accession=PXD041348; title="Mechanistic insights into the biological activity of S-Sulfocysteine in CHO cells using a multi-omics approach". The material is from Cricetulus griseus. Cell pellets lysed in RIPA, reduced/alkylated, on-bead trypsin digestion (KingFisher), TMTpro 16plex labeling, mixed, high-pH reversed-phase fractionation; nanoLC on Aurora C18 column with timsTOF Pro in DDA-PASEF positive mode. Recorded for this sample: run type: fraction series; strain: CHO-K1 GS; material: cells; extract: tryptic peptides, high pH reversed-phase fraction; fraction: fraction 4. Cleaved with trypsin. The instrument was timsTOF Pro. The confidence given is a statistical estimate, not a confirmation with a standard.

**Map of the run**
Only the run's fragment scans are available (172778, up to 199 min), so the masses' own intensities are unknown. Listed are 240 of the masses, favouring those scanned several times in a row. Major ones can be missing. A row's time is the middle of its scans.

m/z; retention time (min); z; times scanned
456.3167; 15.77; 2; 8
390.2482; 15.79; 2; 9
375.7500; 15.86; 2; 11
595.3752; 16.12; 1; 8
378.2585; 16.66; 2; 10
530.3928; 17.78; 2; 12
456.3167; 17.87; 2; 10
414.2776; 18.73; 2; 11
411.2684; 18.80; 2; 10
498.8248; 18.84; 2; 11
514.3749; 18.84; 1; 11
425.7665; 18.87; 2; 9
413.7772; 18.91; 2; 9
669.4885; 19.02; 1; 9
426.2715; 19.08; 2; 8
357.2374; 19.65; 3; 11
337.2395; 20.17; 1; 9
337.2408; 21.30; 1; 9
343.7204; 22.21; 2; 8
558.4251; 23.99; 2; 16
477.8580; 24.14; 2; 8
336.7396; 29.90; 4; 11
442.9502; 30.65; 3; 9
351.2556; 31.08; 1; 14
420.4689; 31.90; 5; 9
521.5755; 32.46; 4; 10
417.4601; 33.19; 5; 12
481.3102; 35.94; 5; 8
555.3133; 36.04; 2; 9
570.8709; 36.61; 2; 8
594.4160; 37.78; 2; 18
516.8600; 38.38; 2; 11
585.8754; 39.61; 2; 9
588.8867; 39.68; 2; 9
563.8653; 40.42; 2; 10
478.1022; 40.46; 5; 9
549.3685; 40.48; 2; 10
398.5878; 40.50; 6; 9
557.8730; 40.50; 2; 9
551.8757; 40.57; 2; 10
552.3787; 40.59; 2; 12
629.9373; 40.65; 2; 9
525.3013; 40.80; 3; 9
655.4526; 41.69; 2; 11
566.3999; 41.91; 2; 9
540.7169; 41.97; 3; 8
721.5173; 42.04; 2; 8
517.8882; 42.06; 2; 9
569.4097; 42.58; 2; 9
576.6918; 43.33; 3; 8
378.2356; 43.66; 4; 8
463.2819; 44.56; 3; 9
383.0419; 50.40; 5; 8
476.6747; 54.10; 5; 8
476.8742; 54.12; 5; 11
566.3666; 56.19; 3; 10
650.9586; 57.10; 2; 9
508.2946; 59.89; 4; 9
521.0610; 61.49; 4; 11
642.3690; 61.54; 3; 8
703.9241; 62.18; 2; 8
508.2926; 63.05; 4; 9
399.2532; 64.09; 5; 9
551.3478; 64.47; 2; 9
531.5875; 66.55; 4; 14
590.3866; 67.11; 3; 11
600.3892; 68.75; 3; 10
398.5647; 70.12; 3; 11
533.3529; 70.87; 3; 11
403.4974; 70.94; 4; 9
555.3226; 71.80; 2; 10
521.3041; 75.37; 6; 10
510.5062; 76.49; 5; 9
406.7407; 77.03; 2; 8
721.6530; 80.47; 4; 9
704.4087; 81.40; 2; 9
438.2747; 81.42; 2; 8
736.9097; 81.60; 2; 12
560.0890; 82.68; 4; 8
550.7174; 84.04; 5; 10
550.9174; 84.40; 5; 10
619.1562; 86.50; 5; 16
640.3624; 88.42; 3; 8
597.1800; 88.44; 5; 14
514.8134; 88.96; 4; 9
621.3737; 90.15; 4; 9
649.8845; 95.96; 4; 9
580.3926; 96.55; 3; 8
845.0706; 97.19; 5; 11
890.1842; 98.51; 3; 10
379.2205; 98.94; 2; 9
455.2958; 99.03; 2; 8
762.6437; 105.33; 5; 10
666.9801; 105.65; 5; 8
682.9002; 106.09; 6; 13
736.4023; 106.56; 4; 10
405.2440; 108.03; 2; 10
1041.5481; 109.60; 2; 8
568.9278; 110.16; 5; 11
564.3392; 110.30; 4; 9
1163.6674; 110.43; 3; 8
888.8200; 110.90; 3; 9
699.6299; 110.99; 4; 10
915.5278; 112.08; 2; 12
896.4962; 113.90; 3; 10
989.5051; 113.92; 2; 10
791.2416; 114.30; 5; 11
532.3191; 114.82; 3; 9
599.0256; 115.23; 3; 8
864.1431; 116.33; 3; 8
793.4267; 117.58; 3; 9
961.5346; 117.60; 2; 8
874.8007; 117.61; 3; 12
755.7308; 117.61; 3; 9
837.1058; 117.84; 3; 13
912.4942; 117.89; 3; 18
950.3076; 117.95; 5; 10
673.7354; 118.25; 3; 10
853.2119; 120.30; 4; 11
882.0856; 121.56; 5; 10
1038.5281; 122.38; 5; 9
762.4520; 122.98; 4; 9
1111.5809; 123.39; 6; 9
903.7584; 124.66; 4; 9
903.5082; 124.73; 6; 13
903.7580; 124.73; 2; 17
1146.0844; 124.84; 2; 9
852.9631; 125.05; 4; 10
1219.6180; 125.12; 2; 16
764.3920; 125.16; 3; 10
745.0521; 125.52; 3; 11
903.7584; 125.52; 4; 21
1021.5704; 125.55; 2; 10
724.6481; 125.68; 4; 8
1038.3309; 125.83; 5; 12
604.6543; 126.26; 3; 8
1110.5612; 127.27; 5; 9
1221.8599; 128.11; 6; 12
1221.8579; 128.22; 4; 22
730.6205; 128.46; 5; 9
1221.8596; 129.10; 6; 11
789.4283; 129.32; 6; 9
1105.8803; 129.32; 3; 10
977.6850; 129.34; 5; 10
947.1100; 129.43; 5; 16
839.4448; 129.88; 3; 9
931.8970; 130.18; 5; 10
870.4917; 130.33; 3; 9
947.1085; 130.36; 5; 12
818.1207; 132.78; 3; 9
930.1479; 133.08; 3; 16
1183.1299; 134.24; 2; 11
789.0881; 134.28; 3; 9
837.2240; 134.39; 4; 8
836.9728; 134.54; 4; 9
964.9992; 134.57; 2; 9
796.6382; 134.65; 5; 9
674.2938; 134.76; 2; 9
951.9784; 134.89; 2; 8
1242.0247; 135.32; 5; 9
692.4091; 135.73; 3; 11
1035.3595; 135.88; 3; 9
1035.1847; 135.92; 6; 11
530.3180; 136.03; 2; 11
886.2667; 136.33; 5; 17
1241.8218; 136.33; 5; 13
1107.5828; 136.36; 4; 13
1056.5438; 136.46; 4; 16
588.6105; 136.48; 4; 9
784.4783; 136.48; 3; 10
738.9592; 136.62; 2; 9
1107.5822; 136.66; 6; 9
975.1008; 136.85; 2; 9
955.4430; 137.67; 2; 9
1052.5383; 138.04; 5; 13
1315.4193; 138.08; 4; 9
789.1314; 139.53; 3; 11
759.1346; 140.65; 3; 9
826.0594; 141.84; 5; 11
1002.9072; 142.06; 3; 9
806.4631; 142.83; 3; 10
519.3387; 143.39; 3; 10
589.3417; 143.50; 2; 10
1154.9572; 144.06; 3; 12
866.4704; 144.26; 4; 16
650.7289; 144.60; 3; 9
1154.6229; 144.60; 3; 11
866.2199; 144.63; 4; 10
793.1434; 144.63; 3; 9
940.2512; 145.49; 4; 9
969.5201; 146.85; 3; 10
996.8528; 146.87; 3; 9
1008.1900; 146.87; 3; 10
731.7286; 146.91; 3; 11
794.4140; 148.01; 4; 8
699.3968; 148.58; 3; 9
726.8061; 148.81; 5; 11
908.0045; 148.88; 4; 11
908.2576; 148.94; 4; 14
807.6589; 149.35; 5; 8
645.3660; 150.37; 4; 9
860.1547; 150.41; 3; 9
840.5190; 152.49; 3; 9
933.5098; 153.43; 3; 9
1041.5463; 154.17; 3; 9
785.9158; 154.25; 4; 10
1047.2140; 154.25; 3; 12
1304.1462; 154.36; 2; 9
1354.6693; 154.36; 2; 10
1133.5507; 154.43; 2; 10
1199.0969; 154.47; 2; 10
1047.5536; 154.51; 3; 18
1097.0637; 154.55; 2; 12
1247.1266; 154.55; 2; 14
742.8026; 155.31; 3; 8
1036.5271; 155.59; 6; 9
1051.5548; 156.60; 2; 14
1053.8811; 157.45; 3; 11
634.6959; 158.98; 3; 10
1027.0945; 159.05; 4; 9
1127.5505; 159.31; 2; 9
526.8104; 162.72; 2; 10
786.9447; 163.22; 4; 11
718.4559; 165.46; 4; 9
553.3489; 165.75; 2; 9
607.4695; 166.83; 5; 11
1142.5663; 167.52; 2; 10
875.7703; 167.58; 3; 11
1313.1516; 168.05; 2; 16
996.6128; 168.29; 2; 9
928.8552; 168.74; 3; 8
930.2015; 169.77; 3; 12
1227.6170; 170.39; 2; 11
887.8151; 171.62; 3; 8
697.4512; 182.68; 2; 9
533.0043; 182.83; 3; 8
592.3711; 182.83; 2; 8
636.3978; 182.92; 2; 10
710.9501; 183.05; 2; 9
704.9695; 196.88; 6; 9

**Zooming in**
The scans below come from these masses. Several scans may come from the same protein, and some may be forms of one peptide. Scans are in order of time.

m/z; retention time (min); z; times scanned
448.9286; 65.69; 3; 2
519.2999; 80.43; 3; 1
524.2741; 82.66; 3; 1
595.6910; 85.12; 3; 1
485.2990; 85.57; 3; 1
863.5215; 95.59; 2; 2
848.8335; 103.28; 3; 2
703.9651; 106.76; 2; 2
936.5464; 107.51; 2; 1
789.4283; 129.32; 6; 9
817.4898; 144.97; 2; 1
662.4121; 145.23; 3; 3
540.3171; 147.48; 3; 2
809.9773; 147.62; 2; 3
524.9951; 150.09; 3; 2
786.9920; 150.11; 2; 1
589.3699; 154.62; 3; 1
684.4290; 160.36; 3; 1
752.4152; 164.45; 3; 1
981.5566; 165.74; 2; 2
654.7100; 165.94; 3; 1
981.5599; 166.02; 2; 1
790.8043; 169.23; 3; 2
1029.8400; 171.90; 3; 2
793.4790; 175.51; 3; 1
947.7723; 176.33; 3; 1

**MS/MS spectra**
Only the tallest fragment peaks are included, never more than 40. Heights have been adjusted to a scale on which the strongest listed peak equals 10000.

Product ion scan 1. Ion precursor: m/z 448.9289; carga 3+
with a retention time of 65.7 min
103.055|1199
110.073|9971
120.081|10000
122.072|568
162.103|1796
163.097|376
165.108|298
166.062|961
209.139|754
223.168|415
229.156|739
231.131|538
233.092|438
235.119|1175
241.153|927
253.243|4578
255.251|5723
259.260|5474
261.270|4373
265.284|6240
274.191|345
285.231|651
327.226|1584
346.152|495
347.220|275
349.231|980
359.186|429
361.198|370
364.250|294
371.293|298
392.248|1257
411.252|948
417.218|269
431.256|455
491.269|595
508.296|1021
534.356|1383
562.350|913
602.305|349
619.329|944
Peptide matches:
  (tmtpro)-SGIFQPHVR, probability 0.98
Peak annotations: 120.081 [Imm-F], 110.073 [Imm-H], 534.356 [a3], 392.248 [b1], 508.296 [y4], 411.252 [y3], 619.329 [y5-NH3], 562.350 [b3], 491.269 [y4-NH3], 431.256 [b2-H2O], 274.191 [y2], 364.250 [a1]

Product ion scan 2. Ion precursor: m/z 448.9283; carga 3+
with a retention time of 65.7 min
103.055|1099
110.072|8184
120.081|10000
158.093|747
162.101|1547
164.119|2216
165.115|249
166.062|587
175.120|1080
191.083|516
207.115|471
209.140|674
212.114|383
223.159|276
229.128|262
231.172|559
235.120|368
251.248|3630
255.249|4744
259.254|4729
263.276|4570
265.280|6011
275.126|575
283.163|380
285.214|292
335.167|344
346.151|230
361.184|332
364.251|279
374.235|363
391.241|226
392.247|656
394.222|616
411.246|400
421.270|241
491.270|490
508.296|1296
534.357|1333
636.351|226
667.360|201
Same precursor as scan 1 and at about the same time. The peaks in common include scan 1's b1, y3 and y4.
Peptide matches:
  (tmtpro)-SGIFQPHVR, probability 0.98
Peak annotations: 120.081 [Imm-F], 110.072 [Imm-H], 534.357 [a3], 508.296 [y4], 175.120 [y1], 158.093 [y1-NH3], 392.247 [b1], 394.222 [y3-NH3], 491.270 [y4-NH3], 411.246 [y3], 235.120 [int. PH], 364.251 [a1], 421.270 [a2], 636.351 [y5]

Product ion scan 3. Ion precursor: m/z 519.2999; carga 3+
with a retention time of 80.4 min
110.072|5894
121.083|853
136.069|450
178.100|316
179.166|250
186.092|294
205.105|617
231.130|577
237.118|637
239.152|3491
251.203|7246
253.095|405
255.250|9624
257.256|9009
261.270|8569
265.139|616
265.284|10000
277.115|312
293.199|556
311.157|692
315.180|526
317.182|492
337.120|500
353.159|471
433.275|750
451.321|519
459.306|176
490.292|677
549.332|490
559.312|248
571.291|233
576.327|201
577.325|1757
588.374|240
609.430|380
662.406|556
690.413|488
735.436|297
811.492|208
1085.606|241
Peptide matches:
  (tmtpro)-QGSLMFHK(tmtpro), probability 0.90
Peak annotations: 110.072 [Imm-H], 577.325 [b3], 433.275 [b1], 490.292 [b2], 451.321 [y1], 549.332 [a3], 690.413 [b4], 735.436 [y3], 559.312 [b3-H2O], 588.374 [y2]

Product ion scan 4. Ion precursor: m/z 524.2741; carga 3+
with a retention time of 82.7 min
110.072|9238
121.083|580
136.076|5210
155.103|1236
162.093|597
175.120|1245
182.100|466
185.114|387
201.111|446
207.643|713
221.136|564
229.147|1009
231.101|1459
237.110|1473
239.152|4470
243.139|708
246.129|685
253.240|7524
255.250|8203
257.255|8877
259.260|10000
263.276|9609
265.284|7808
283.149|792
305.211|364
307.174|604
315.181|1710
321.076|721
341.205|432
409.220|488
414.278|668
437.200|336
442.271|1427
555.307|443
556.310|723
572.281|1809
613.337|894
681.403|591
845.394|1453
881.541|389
Peptide matches:
  (tmtpro)-HNGIC(cam)IYFSR, probability 0.99
Peak annotations: 110.072 [Imm-H], 136.076 [Imm-Y], 572.281 [y4], 845.394 [y6], 442.271 [b1], 175.120 [y1], 613.337 [b3], 556.310 [b2], 414.278 [a1], 307.174 [b3 2+], 409.220 [y3], 305.211 [intact tag]

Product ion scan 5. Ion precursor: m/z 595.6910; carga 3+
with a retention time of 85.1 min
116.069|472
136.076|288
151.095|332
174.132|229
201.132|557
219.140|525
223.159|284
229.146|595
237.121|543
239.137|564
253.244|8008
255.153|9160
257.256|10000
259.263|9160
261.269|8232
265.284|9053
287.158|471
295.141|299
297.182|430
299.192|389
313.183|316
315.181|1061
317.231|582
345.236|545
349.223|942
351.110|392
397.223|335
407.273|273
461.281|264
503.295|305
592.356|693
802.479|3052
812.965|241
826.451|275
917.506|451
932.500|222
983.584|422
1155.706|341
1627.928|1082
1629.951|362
Peptide matches:
  (tmtpro)-MK(tmtpro)DSLVLQSR, probability 0.90
Peak annotations: 802.479 [y7], 349.223 [y6-H2O 2+], 592.356 [b5 2+], 917.506 [y8], 983.584 [b3], 503.295 [y4]

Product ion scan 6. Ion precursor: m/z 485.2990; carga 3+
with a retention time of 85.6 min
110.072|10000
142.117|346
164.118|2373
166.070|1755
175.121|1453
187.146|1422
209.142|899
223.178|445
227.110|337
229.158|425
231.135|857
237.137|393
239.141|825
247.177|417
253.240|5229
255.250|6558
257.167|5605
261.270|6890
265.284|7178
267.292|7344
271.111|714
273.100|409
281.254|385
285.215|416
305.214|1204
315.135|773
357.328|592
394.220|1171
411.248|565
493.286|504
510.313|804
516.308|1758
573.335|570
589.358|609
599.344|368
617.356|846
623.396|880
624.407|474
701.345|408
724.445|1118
Peptide matches:
  (tmtpro)-PNTLTLVHVR, probability 0.99
Peak annotations: 110.072 [Imm-H], 516.308 [b2], 175.121 [y1], 305.214 [intact tag], 394.220 [y3-NH3], 724.445 [y6], 623.396 [y5], 617.356 [b3], 510.313 [y4], 589.358 [a3], 411.248 [y3], 493.286 [y4-NH3], 599.344 [b3-H2O]

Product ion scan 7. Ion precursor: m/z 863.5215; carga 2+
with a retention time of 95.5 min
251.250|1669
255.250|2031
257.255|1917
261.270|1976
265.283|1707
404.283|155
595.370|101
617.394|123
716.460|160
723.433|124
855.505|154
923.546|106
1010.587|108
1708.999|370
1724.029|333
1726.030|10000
Peptide matches:
  (tmtpro)-VVNVSSLQGSK(tmtpro), probability 0.90
Peak annotations: 1726.030 [precursor], 716.460 [b4], 404.283 [b1], 723.433 [y4], 617.394 [b3], 1010.587 [y7], 923.546 [y6], 595.370 [y3]

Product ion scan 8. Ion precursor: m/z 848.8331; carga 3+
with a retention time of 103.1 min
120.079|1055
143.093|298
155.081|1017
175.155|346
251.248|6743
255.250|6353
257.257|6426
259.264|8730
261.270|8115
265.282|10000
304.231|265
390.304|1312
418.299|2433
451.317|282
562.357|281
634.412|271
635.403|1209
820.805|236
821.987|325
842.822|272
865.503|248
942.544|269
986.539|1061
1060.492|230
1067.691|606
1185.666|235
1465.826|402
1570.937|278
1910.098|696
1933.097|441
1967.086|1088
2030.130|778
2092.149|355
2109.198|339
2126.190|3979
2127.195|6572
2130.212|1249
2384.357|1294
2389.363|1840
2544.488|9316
Peptide matches:
  (tmtpro)-LPPGFSASSTVEK(tmtpro)PSK(tmtpro), probability 0.90
Peak annotations: 2544.488 [precursor], 2127.195 [y15], 418.299 [b1], 390.304 [a1], 635.403 [y3], 120.079 [Imm-F], 2030.130 [y14], 1910.098 [b13], 1067.691 [y4], 1933.097 [y13], 2109.198 [y15-H2O], 451.317 [y1], 1570.937 [y9], 842.822 [precursor-H2O 3+]

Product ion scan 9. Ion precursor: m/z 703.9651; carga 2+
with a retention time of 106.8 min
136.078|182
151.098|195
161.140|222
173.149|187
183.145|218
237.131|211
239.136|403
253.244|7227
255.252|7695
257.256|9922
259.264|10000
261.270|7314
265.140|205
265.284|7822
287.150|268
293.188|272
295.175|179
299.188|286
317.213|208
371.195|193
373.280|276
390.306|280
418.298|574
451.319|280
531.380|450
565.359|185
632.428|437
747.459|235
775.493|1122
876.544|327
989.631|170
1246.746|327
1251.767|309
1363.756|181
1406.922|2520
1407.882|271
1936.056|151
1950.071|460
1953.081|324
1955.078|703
Peptide matches:
  (tmtpro)-IITPLNK(tmtpro), probability 0.90
Peak annotations: 1406.922 [precursor], 775.493 [y4], 418.298 [b1], 531.380 [b2], 632.428 [b3], 876.544 [y5], 451.319 [y1], 390.306 [a1], 565.359 [y2], 989.631 [y6]

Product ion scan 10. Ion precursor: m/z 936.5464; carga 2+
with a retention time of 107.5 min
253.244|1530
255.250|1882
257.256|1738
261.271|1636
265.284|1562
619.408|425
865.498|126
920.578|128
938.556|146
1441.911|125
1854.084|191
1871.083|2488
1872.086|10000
Peptide matches:
  (tmtpro)-SSSSVLSSLTPAK(tmtpro), probability 0.90
Peak annotations: 1872.086 [precursor], 619.408 [y3], 920.578 [y6], 865.498 [b6]

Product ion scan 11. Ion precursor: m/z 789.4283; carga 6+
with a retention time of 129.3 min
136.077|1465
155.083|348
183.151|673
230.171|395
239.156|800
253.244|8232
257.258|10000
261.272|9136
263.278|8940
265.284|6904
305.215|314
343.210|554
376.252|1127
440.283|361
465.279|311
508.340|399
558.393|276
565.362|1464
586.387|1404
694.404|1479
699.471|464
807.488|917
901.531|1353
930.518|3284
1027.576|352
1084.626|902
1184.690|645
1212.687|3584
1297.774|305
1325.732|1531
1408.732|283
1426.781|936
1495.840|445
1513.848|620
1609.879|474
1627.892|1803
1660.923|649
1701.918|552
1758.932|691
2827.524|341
Peptide matches:
  (tmtpro)-DPQGLGLHFYK(tmtpro)HGEPEDDVVGLQTFQERLNSYK(tmtpro) via the M+2 peak, probability 0.55
Peak annotations: 136.077 [Imm-Y], 1084.626 [y6], 1758.932 [b26 2+], 305.215 [intact tag]

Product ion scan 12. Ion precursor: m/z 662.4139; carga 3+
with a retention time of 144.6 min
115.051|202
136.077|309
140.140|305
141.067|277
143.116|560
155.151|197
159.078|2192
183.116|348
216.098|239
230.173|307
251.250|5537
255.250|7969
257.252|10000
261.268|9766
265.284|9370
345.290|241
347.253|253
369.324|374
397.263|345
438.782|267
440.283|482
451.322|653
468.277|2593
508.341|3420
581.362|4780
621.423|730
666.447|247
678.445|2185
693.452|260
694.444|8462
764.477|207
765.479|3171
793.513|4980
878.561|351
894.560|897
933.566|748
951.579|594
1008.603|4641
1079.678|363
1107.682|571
Peptide matches:
  (tmtpro)-YILVTGGVISGIGK(tmtpro), probability 0.99
Peak annotations: 694.444 [b3], 793.513 [b4], 581.362 [b2], 1008.603 [b7], 508.341 [y2], 765.479 [y5], 468.277 [b1], 159.078 [int. TG], 678.445 [y4], 894.560 [b5], 933.566 [b6-H2O], 621.423 [y3], 451.322 [y1], 951.579 [b6], 440.283 [a1], 878.561 [y6], 136.077 [Imm-Y], 141.067 [int. TG-H2O], 666.447 [a3], 216.098 [int. TGG], 115.051 [int. GG]

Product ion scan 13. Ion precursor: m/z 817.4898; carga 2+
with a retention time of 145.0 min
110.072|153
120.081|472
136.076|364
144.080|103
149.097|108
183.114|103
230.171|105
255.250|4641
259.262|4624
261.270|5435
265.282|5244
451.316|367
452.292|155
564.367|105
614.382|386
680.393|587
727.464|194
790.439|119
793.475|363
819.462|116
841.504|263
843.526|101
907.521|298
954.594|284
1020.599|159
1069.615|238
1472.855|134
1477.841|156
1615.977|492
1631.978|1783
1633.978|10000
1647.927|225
Peptide matches:
  (tmtpro)-FLDINLYK(tmtpro), probability 0.90
Peak annotations: 1633.978 [precursor], 680.393 [b3], 120.081 [Imm-F], 614.382 [y2], 451.316 [y1], 136.076 [Imm-Y], 793.475 [b4], 907.521 [b5], 954.594 [y5], 841.504 [y4], 1069.615 [y6], 727.464 [y3], 1020.599 [b6]

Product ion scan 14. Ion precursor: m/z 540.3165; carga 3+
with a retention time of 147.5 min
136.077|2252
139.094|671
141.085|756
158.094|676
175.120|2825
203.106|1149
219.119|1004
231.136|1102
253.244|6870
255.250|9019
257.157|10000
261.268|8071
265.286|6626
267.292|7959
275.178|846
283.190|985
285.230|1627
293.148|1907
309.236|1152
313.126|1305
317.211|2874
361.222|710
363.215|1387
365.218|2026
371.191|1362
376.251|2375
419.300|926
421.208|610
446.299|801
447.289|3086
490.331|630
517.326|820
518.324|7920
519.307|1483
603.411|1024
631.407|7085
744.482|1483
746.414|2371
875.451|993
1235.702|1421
Peptide matches:
  (tmtpro)-AAALLEQVASSVR, probability 0.99
Peak annotations: 257.157 [y2-NH3], 518.324 [b3], 631.407 [b4], 447.289 [b2], 175.120 [y1], 376.251 [b1], 746.414 [y7], 744.482 [b5], 371.191 [int. LEQ], 603.411 [a4], 875.451 [y8], 419.300 [a2], 361.222 [y3], 158.094 [y1-NH3], 490.331 [a3]

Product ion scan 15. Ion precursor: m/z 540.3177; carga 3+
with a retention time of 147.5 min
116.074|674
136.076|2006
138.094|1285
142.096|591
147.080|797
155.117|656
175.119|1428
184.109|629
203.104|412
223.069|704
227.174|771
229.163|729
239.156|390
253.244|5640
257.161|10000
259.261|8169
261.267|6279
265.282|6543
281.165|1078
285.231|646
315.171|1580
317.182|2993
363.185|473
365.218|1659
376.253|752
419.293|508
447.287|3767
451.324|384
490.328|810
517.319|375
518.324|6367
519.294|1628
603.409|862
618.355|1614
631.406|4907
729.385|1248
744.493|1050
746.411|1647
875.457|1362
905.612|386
Same precursor as scan 14 and at about the same time. The peaks in common include that scan's b1, b2, b3, b4, b5, y1, y7 and y8.
Peptide matches:
  (tmtpro)-AAALLEQVASSVR, probability 0.99
Peak annotations: 257.161 [y2-NH3], 518.324 [b3], 631.406 [b4], 447.287 [b2], 746.411 [y7], 519.294 [y5], 618.355 [y6], 175.119 [y1], 875.457 [y8], 729.385 [y7-NH3], 744.493 [b5], 603.409 [a4], 490.328 [a3], 227.174 [int. LL], 376.253 [b1], 419.293 [a2]

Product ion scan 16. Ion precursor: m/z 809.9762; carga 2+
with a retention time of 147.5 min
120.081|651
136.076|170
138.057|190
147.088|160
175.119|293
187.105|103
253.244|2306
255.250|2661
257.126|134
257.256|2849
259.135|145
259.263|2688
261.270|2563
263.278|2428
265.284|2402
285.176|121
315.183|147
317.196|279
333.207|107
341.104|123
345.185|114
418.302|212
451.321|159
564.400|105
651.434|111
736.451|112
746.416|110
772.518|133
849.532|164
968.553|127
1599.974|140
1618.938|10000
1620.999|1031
Peptide matches:
  (tmtpro)-AAALLEQVASSVR, probability 0.60
Peak annotations: 1618.938 [precursor], 175.119 [y1], 746.416 [y7]

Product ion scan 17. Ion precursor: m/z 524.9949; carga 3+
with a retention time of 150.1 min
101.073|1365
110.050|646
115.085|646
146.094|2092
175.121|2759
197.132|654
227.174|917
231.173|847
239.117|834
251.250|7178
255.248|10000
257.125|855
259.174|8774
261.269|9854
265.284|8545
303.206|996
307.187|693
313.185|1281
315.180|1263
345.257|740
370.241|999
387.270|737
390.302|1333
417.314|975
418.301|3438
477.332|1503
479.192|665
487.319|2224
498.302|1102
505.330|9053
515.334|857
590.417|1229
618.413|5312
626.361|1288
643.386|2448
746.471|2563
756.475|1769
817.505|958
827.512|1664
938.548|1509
Peptide matches:
  (tmtpro)-ISLQAIQQLVR, probability 0.99
Peak annotations: 505.330 [b2], 618.413 [b3], 418.301 [b1], 175.121 [y1], 746.471 [b4], 643.386 [y5], 487.319 [b2-H2O], 756.475 [y6], 827.512 [y7], 938.548 [y8-NH3], 477.332 [a2], 390.302 [a1], 626.361 [y5-NH3], 313.185 [int. LQA], 590.417 [a3], 498.302 [y4-NH3], 370.241 [y3-NH3], 817.505 [b5], 515.334 [y4], 257.125 [int. QQ], 387.270 [y3]

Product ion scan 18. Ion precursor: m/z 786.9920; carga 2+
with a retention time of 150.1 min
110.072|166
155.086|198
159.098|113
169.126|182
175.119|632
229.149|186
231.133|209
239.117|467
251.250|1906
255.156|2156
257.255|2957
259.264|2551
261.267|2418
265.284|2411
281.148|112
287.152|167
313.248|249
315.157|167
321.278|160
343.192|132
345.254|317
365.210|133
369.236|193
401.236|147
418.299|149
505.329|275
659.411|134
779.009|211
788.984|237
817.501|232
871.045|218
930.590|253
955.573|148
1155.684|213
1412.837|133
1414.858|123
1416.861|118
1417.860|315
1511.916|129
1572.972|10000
Same neutral mass as scan 17, in a different charge state and at about the same time. The peaks in common include that scan's b1, b2, b5 and y1.
Peptide matches:
  (tmtpro)-ISLQAIQQLVR, probability 0.90
Peak annotations: 1572.972 [precursor], 175.119 [y1], 505.329 [b2], 930.590 [b6], 817.501 [b5], 1155.684 [y10], 418.299 [b1], 955.573 [y8]

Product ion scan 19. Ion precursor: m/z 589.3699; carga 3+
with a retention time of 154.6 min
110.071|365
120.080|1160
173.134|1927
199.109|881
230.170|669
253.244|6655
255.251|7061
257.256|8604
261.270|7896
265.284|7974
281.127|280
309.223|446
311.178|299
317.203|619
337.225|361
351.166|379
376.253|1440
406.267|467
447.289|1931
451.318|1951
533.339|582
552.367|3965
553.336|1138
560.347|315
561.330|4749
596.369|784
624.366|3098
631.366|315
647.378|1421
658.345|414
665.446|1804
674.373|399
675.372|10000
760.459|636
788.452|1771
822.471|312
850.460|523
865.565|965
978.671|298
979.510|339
Peptide matches:
  (tmtpro)-AANNILSLLTK(tmtpro), probability 0.99
Peak annotations: 675.372 [b4], 561.330 [b3], 552.367 [y2], 451.318 [y1], 447.289 [b2], 665.446 [y3], 788.452 [b5], 376.253 [b1], 647.378 [a4], 865.565 [y5], 760.459 [a5], 533.339 [a3], 658.345 [b4-NH3]

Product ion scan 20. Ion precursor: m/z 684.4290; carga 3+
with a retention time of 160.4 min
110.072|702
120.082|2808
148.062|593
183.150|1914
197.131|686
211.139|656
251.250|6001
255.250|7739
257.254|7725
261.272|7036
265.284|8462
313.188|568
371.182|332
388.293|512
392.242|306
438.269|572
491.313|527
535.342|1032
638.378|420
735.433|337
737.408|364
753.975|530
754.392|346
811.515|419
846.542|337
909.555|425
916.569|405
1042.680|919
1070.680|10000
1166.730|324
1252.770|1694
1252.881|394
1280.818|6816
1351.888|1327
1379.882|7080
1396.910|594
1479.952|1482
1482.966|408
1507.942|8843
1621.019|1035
Peptide matches:
  (tmtpro)-SVFK(tmtpro)PIVQIAVIE, probability 0.99
Peak annotations: 1070.680 [b4], 1507.942 [b8], 1379.882 [b7], 1280.818 [b6], 120.082 [Imm-F], 1479.952 [a8], 1351.888 [a7], 1621.019 [b9], 1042.680 [a4], 148.062 [y1], 438.269 [int. PIVQ], 313.188 [int. QIA], 491.313 [b2], 638.378 [b3], 846.542 [b10 2+], 392.242 [b1]

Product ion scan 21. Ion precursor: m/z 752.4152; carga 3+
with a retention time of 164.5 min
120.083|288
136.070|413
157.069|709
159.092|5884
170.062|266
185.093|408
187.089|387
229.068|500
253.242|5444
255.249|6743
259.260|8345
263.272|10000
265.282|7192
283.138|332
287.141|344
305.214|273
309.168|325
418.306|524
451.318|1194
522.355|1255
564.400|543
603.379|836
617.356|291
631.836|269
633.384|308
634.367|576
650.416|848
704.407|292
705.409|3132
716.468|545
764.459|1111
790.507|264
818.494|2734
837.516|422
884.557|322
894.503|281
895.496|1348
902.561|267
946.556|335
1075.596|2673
Peptide matches:
  (tmtpro)-ITDAIQEWVMNQAK(tmtpro), probability 0.99
Peak annotations: 159.092 [Imm-W], 705.409 [b4], 818.494 [b5], 1075.596 [b7], 895.496 [y5], 522.355 [y2], 451.318 [y1], 764.459 [y4], 650.416 [y3], 634.367 [b3], 418.306 [b1], 946.556 [b6], 633.384 [y3-NH3], 305.214 [intact tag]

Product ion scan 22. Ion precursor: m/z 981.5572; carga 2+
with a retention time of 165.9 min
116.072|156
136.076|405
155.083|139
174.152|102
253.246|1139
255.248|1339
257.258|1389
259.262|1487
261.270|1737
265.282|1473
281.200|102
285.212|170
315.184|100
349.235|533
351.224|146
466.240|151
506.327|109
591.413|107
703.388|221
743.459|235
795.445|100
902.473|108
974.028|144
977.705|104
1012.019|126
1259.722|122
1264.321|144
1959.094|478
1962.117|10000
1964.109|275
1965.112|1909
Peptide matches:
  (tmtpro)-LC(cam)LADGILVPGGFGIR, probability 0.60
Peak annotations: 1962.117 [precursor], 703.388 [y7], 1259.722 [b9]

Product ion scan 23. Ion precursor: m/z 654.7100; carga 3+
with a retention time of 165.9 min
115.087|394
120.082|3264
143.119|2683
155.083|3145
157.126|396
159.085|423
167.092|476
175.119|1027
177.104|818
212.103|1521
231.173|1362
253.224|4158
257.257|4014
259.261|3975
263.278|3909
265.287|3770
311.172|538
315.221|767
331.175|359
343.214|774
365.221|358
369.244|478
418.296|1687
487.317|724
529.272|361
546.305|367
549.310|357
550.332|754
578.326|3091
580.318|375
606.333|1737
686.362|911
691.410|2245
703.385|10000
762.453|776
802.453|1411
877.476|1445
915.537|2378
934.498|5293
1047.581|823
Peptide matches:
  (tmtpro)-LC(cam)LADGILVPGGFGIR, probability 0.99
Peak annotations: 703.385 [y7], 934.498 [b6], 120.082 [Imm-F], 578.326 [b2], 915.537 [y9], 691.410 [b3], 606.333 [y6], 418.296 [b1], 212.103 [int. PGG], 877.476 [b5], 802.453 [y8], 175.119 [y1], 686.362 [y7-NH3], 1047.581 [b7], 762.453 [b4], 550.332 [a2], 311.172 [int. VPGG], 529.272 [int. PGGFGI], 549.310 [y5]

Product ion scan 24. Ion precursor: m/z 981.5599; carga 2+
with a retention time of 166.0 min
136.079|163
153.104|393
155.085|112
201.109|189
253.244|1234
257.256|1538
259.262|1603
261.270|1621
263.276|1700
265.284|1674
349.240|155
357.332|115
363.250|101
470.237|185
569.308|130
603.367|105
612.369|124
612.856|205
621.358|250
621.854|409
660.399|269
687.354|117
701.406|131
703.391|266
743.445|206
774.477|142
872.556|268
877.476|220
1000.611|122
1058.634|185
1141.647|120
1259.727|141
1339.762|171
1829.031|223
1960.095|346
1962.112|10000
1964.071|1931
Peptide matches:
  (tmtpro)-LC(cam)LADGILVPGGFGIR, probability 0.60
Peak annotations: 1962.112 [precursor], 703.391 [y7], 877.476 [b5], 1259.727 [b9]

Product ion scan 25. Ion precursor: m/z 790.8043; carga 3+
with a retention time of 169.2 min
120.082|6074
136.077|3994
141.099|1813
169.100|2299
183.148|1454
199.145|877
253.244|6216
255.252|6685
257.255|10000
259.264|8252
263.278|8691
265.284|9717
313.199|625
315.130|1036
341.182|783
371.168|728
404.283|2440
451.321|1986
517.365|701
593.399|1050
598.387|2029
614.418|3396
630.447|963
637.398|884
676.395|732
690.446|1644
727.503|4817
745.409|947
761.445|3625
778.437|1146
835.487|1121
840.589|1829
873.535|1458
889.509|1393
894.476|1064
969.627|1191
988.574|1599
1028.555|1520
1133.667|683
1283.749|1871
Peptide matches:
  (tmtpro)-VPLLLEEQGVVQYFK(tmtpro), probability 0.99
Peak annotations: 120.082 [Imm-F], 727.503 [b4], 136.077 [Imm-Y], 761.445 [y3], 614.418 [b3], 404.283 [b1], 598.387 [y2], 451.321 [y1], 1283.749 [b9], 840.589 [b5], 988.574 [y5], 889.509 [y4], 969.627 [b6], 315.130 [int. EQG]

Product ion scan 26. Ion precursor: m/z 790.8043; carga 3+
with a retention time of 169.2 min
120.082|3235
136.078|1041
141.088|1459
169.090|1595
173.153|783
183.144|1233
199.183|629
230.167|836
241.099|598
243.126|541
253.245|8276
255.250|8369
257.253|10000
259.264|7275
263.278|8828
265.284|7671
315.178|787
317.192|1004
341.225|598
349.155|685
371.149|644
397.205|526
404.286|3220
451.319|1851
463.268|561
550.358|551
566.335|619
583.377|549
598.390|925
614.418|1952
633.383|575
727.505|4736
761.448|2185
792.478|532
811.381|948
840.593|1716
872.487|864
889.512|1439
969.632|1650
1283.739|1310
Same precursor as scan 25 and at about the same time. Shared peaks include scan 25's b4, b5, b6, b9, y1, y2, y3 and y4.
Peptide matches:
  (tmtpro)-VPLLLEEQGVVQYFK(tmtpro), probability 0.99
Peak annotations: 727.505 [b4], 120.082 [Imm-F], 404.286 [b1], 761.448 [y3], 614.418 [b3], 451.319 [y1], 840.593 [b5], 969.632 [b6], 889.512 [y4], 1283.739 [b9], 136.078 [Imm-Y], 598.390 [y2], 872.487 [y4-NH3]

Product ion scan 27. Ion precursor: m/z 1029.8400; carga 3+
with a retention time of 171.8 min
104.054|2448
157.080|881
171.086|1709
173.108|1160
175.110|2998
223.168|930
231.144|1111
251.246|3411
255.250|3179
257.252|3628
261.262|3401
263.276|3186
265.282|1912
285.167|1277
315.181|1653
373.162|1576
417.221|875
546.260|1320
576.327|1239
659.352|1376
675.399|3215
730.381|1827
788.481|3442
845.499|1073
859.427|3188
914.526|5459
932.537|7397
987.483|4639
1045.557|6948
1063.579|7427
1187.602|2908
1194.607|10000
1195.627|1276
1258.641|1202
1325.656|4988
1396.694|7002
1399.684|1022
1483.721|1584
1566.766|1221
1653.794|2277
Peptide matches:
  (tmtpro)-PSSVLGSMMMASTSSAASLQEALENAGR, probability 0.99
Peak annotations: 1194.607 [b9], 1063.579 [b8], 932.537 [b7], 1396.694 [b11], 1045.557 [b8-H2O], 914.526 [b7-H2O], 1325.656 [b10], 987.483 [y9], 788.481 [b5], 675.399 [b4], 859.427 [y8], 1187.602 [y11], 104.054 [Imm-M], 1653.794 [b14-H2O], 730.381 [y7], 1483.721 [b12], 659.352 [y6], 546.260 [y5], 285.167 [y3-H2O], 576.327 [b3], 1566.766 [b13-H2O], 1258.641 [y12], 845.499 [b6], 1399.684 [y14-NH3], 417.221 [y4]

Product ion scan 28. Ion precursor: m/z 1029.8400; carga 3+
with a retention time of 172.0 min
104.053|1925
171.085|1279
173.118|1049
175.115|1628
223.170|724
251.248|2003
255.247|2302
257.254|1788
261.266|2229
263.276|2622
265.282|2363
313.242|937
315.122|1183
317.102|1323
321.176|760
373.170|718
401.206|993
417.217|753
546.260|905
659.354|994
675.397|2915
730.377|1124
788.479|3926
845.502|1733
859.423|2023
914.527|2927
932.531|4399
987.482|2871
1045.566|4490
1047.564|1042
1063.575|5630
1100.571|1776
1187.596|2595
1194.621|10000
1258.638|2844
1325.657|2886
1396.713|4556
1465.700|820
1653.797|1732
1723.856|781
The same precursor as scan 27 and at about the same time. Recurring here: that scan's y4, y5, y6, y7, y8, y9, y11 and y12.
Peptide matches:
  (tmtpro)-PSSVLGSMMMASTSSAASLQEALENAGR, probability 0.99
Peak annotations: 1194.621 [b9], 1063.575 [b8], 1045.566 [b8-H2O], 932.531 [b7], 788.479 [b5], 914.527 [b7-H2O], 675.397 [b4], 1325.657 [b10], 987.482 [y9], 1258.638 [y12], 1187.596 [y11], 859.423 [y8], 104.053 [Imm-M], 1100.571 [y10], 845.502 [b6], 1653.797 [b14-H2O], 730.377 [y7], 659.354 [y6], 546.260 [y5], 1465.700 [b12-H2O], 321.176 [y6-H2O 2+], 417.217 [y4]

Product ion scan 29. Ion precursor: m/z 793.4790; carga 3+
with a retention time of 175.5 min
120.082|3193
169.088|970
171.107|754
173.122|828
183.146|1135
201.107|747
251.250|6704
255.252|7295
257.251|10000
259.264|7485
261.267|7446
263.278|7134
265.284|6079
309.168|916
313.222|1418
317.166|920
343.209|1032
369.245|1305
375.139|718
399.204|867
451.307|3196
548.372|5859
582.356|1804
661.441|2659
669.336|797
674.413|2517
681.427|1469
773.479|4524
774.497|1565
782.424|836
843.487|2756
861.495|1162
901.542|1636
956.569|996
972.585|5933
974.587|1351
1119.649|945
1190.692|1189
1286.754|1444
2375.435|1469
Peptide matches:
  (tmtpro)-EVQLSLLQALGQLVMK(tmtpro), probability 0.90
Peak annotations: 843.487 [b5-H2O], 582.356 [y2], 681.427 [y3], 1286.754 [b9], 974.587 [b6], 861.495 [b5], 956.569 [b6-H2O]

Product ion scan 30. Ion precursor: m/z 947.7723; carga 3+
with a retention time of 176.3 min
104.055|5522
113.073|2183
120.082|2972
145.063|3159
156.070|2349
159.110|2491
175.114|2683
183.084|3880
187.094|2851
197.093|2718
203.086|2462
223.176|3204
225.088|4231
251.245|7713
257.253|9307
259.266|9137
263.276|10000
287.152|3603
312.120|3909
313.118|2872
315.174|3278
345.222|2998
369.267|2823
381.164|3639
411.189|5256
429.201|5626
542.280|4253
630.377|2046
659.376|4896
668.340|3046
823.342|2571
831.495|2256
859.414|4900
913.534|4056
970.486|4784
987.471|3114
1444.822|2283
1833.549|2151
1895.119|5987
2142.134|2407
Compared with scan 27, this peptide measures about 246.20 Da lighter. Recurring here: that scan's y8 and y9. Shifted by that mass: scan 27's b4 to 429.201, b5 to 542.280.
Peptide matches:
  (ac)-P(ox)SSVLGSMMMASTSSAASLQEALENAGR, probability 0.60
Peak annotations: 429.201 [b4], 104.055 [Imm-M], 411.189 [b4-H2O], 859.414 [y8], 542.280 [b5], 225.088 [b2-H2O], 312.120 [b3-H2O], 987.471 [y9]

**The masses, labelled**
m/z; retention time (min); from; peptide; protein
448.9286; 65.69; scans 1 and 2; (tmtpro)-SGIFQPHVR; Nup155
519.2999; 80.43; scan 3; (tmtpro)-QGSLMFHK(tmtpro); Nup155
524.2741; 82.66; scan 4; (tmtpro)-HNGIC(cam)IYFSR; Nup155
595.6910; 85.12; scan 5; (tmtpro)-MK(tmtpro)DSLVLQSR; Ciao1
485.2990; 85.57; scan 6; (tmtpro)-PNTLTLVHVR; Nup155
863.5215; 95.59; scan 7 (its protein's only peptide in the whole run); (tmtpro)-VVNVSSLQGSK(tmtpro); CHO-CR (rests on one peptide)
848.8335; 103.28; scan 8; (tmtpro)-LPPGFSASSTVEK(tmtpro)PSK(tmtpro); Nup155
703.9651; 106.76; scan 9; (tmtpro)-IITPLNK(tmtpro); Nup155
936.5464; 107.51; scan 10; (tmtpro)-SSSSVLSSLTPAK(tmtpro); Metastasis-associated protein MTA1 (A0A061I3P8)
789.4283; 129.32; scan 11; (tmtpro)-DPQGLGLHFYK(tmtpro)HGEPEDDVVGLQTFQERLNSYK(tmtpro) via the M+2 peak (uncertain); Nup155, if the peptide is right
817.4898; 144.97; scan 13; (tmtpro)-FLDINLYK(tmtpro); Ctps2
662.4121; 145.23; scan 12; (tmtpro)-YILVTGGVISGIGK(tmtpro); Ctps2
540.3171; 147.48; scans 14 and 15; (tmtpro)-AAALLEQVASSVR; Syne3
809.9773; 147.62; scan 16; (tmtpro)-AAALLEQVASSVR (uncertain); Syne3, if the peptide is right
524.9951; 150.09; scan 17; (tmtpro)-ISLQAIQQLVR; Nup155
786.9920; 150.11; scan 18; (tmtpro)-ISLQAIQQLVR; Nup155
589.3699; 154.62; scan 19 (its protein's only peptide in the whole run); (tmtpro)-AANNILSLLTK(tmtpro); Thumpd3 (rests on one peptide)
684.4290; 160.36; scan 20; (tmtpro)-SVFK(tmtpro)PIVQIAVIE; Nup155
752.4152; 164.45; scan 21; (tmtpro)-ITDAIQEWVMNQAK(tmtpro); Ctps2
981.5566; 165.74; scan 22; (tmtpro)-LC(cam)LADGILVPGGFGIR (uncertain); Ctps2, if the peptide is right
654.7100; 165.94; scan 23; (tmtpro)-LC(cam)LADGILVPGGFGIR; Ctps2
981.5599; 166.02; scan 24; (tmtpro)-LC(cam)LADGILVPGGFGIR (uncertain); Ctps2, if the peptide is right
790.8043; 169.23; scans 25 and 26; (tmtpro)-VPLLLEEQGVVQYFK(tmtpro); Ctps2
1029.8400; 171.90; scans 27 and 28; (tmtpro)-PSSVLGSMMMASTSSAASLQEALENAGR; Nup155
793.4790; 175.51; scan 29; (tmtpro)-EVQLSLLQALGQLVMK(tmtpro); Syne3
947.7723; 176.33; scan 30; (ac)-P(ox)SSVLGSMMMASTSSAASLQEALENAGR (uncertain); Nup155, if the peptide is right

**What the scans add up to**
- Scans 1, 2, 3, 4, 6, 8, 9, 17, 18, 20, 27 and 28: 9 peptides of Nuclear pore complex protein Nup155 (Nup155, A0A8C2N6I4). These scans cover residues 2-29, 155-163, 338-350, 383-408, 473-479, 507-514, 664-673 and 777-787 of its 1392 residues. Scans 11 and 30 may belong here too.
- Scans 12, 13, 21, 23, 25 and 26: 5 peptides of CTP synthase (Ctps2, A0A8C2MNL1). These scans cover residues 3-16, 77-84, 117-130, 253-267 and 361-376 of its 586 residues. Scans 22 and 24 may belong here too.
- Scans 14, 15 and 29: 2 peptides of Nesprin-3 (Syne3, G3HZ73). These scans cover residues 514-526 and 700-715 of its 975 residues. Scan 16 may belong here too.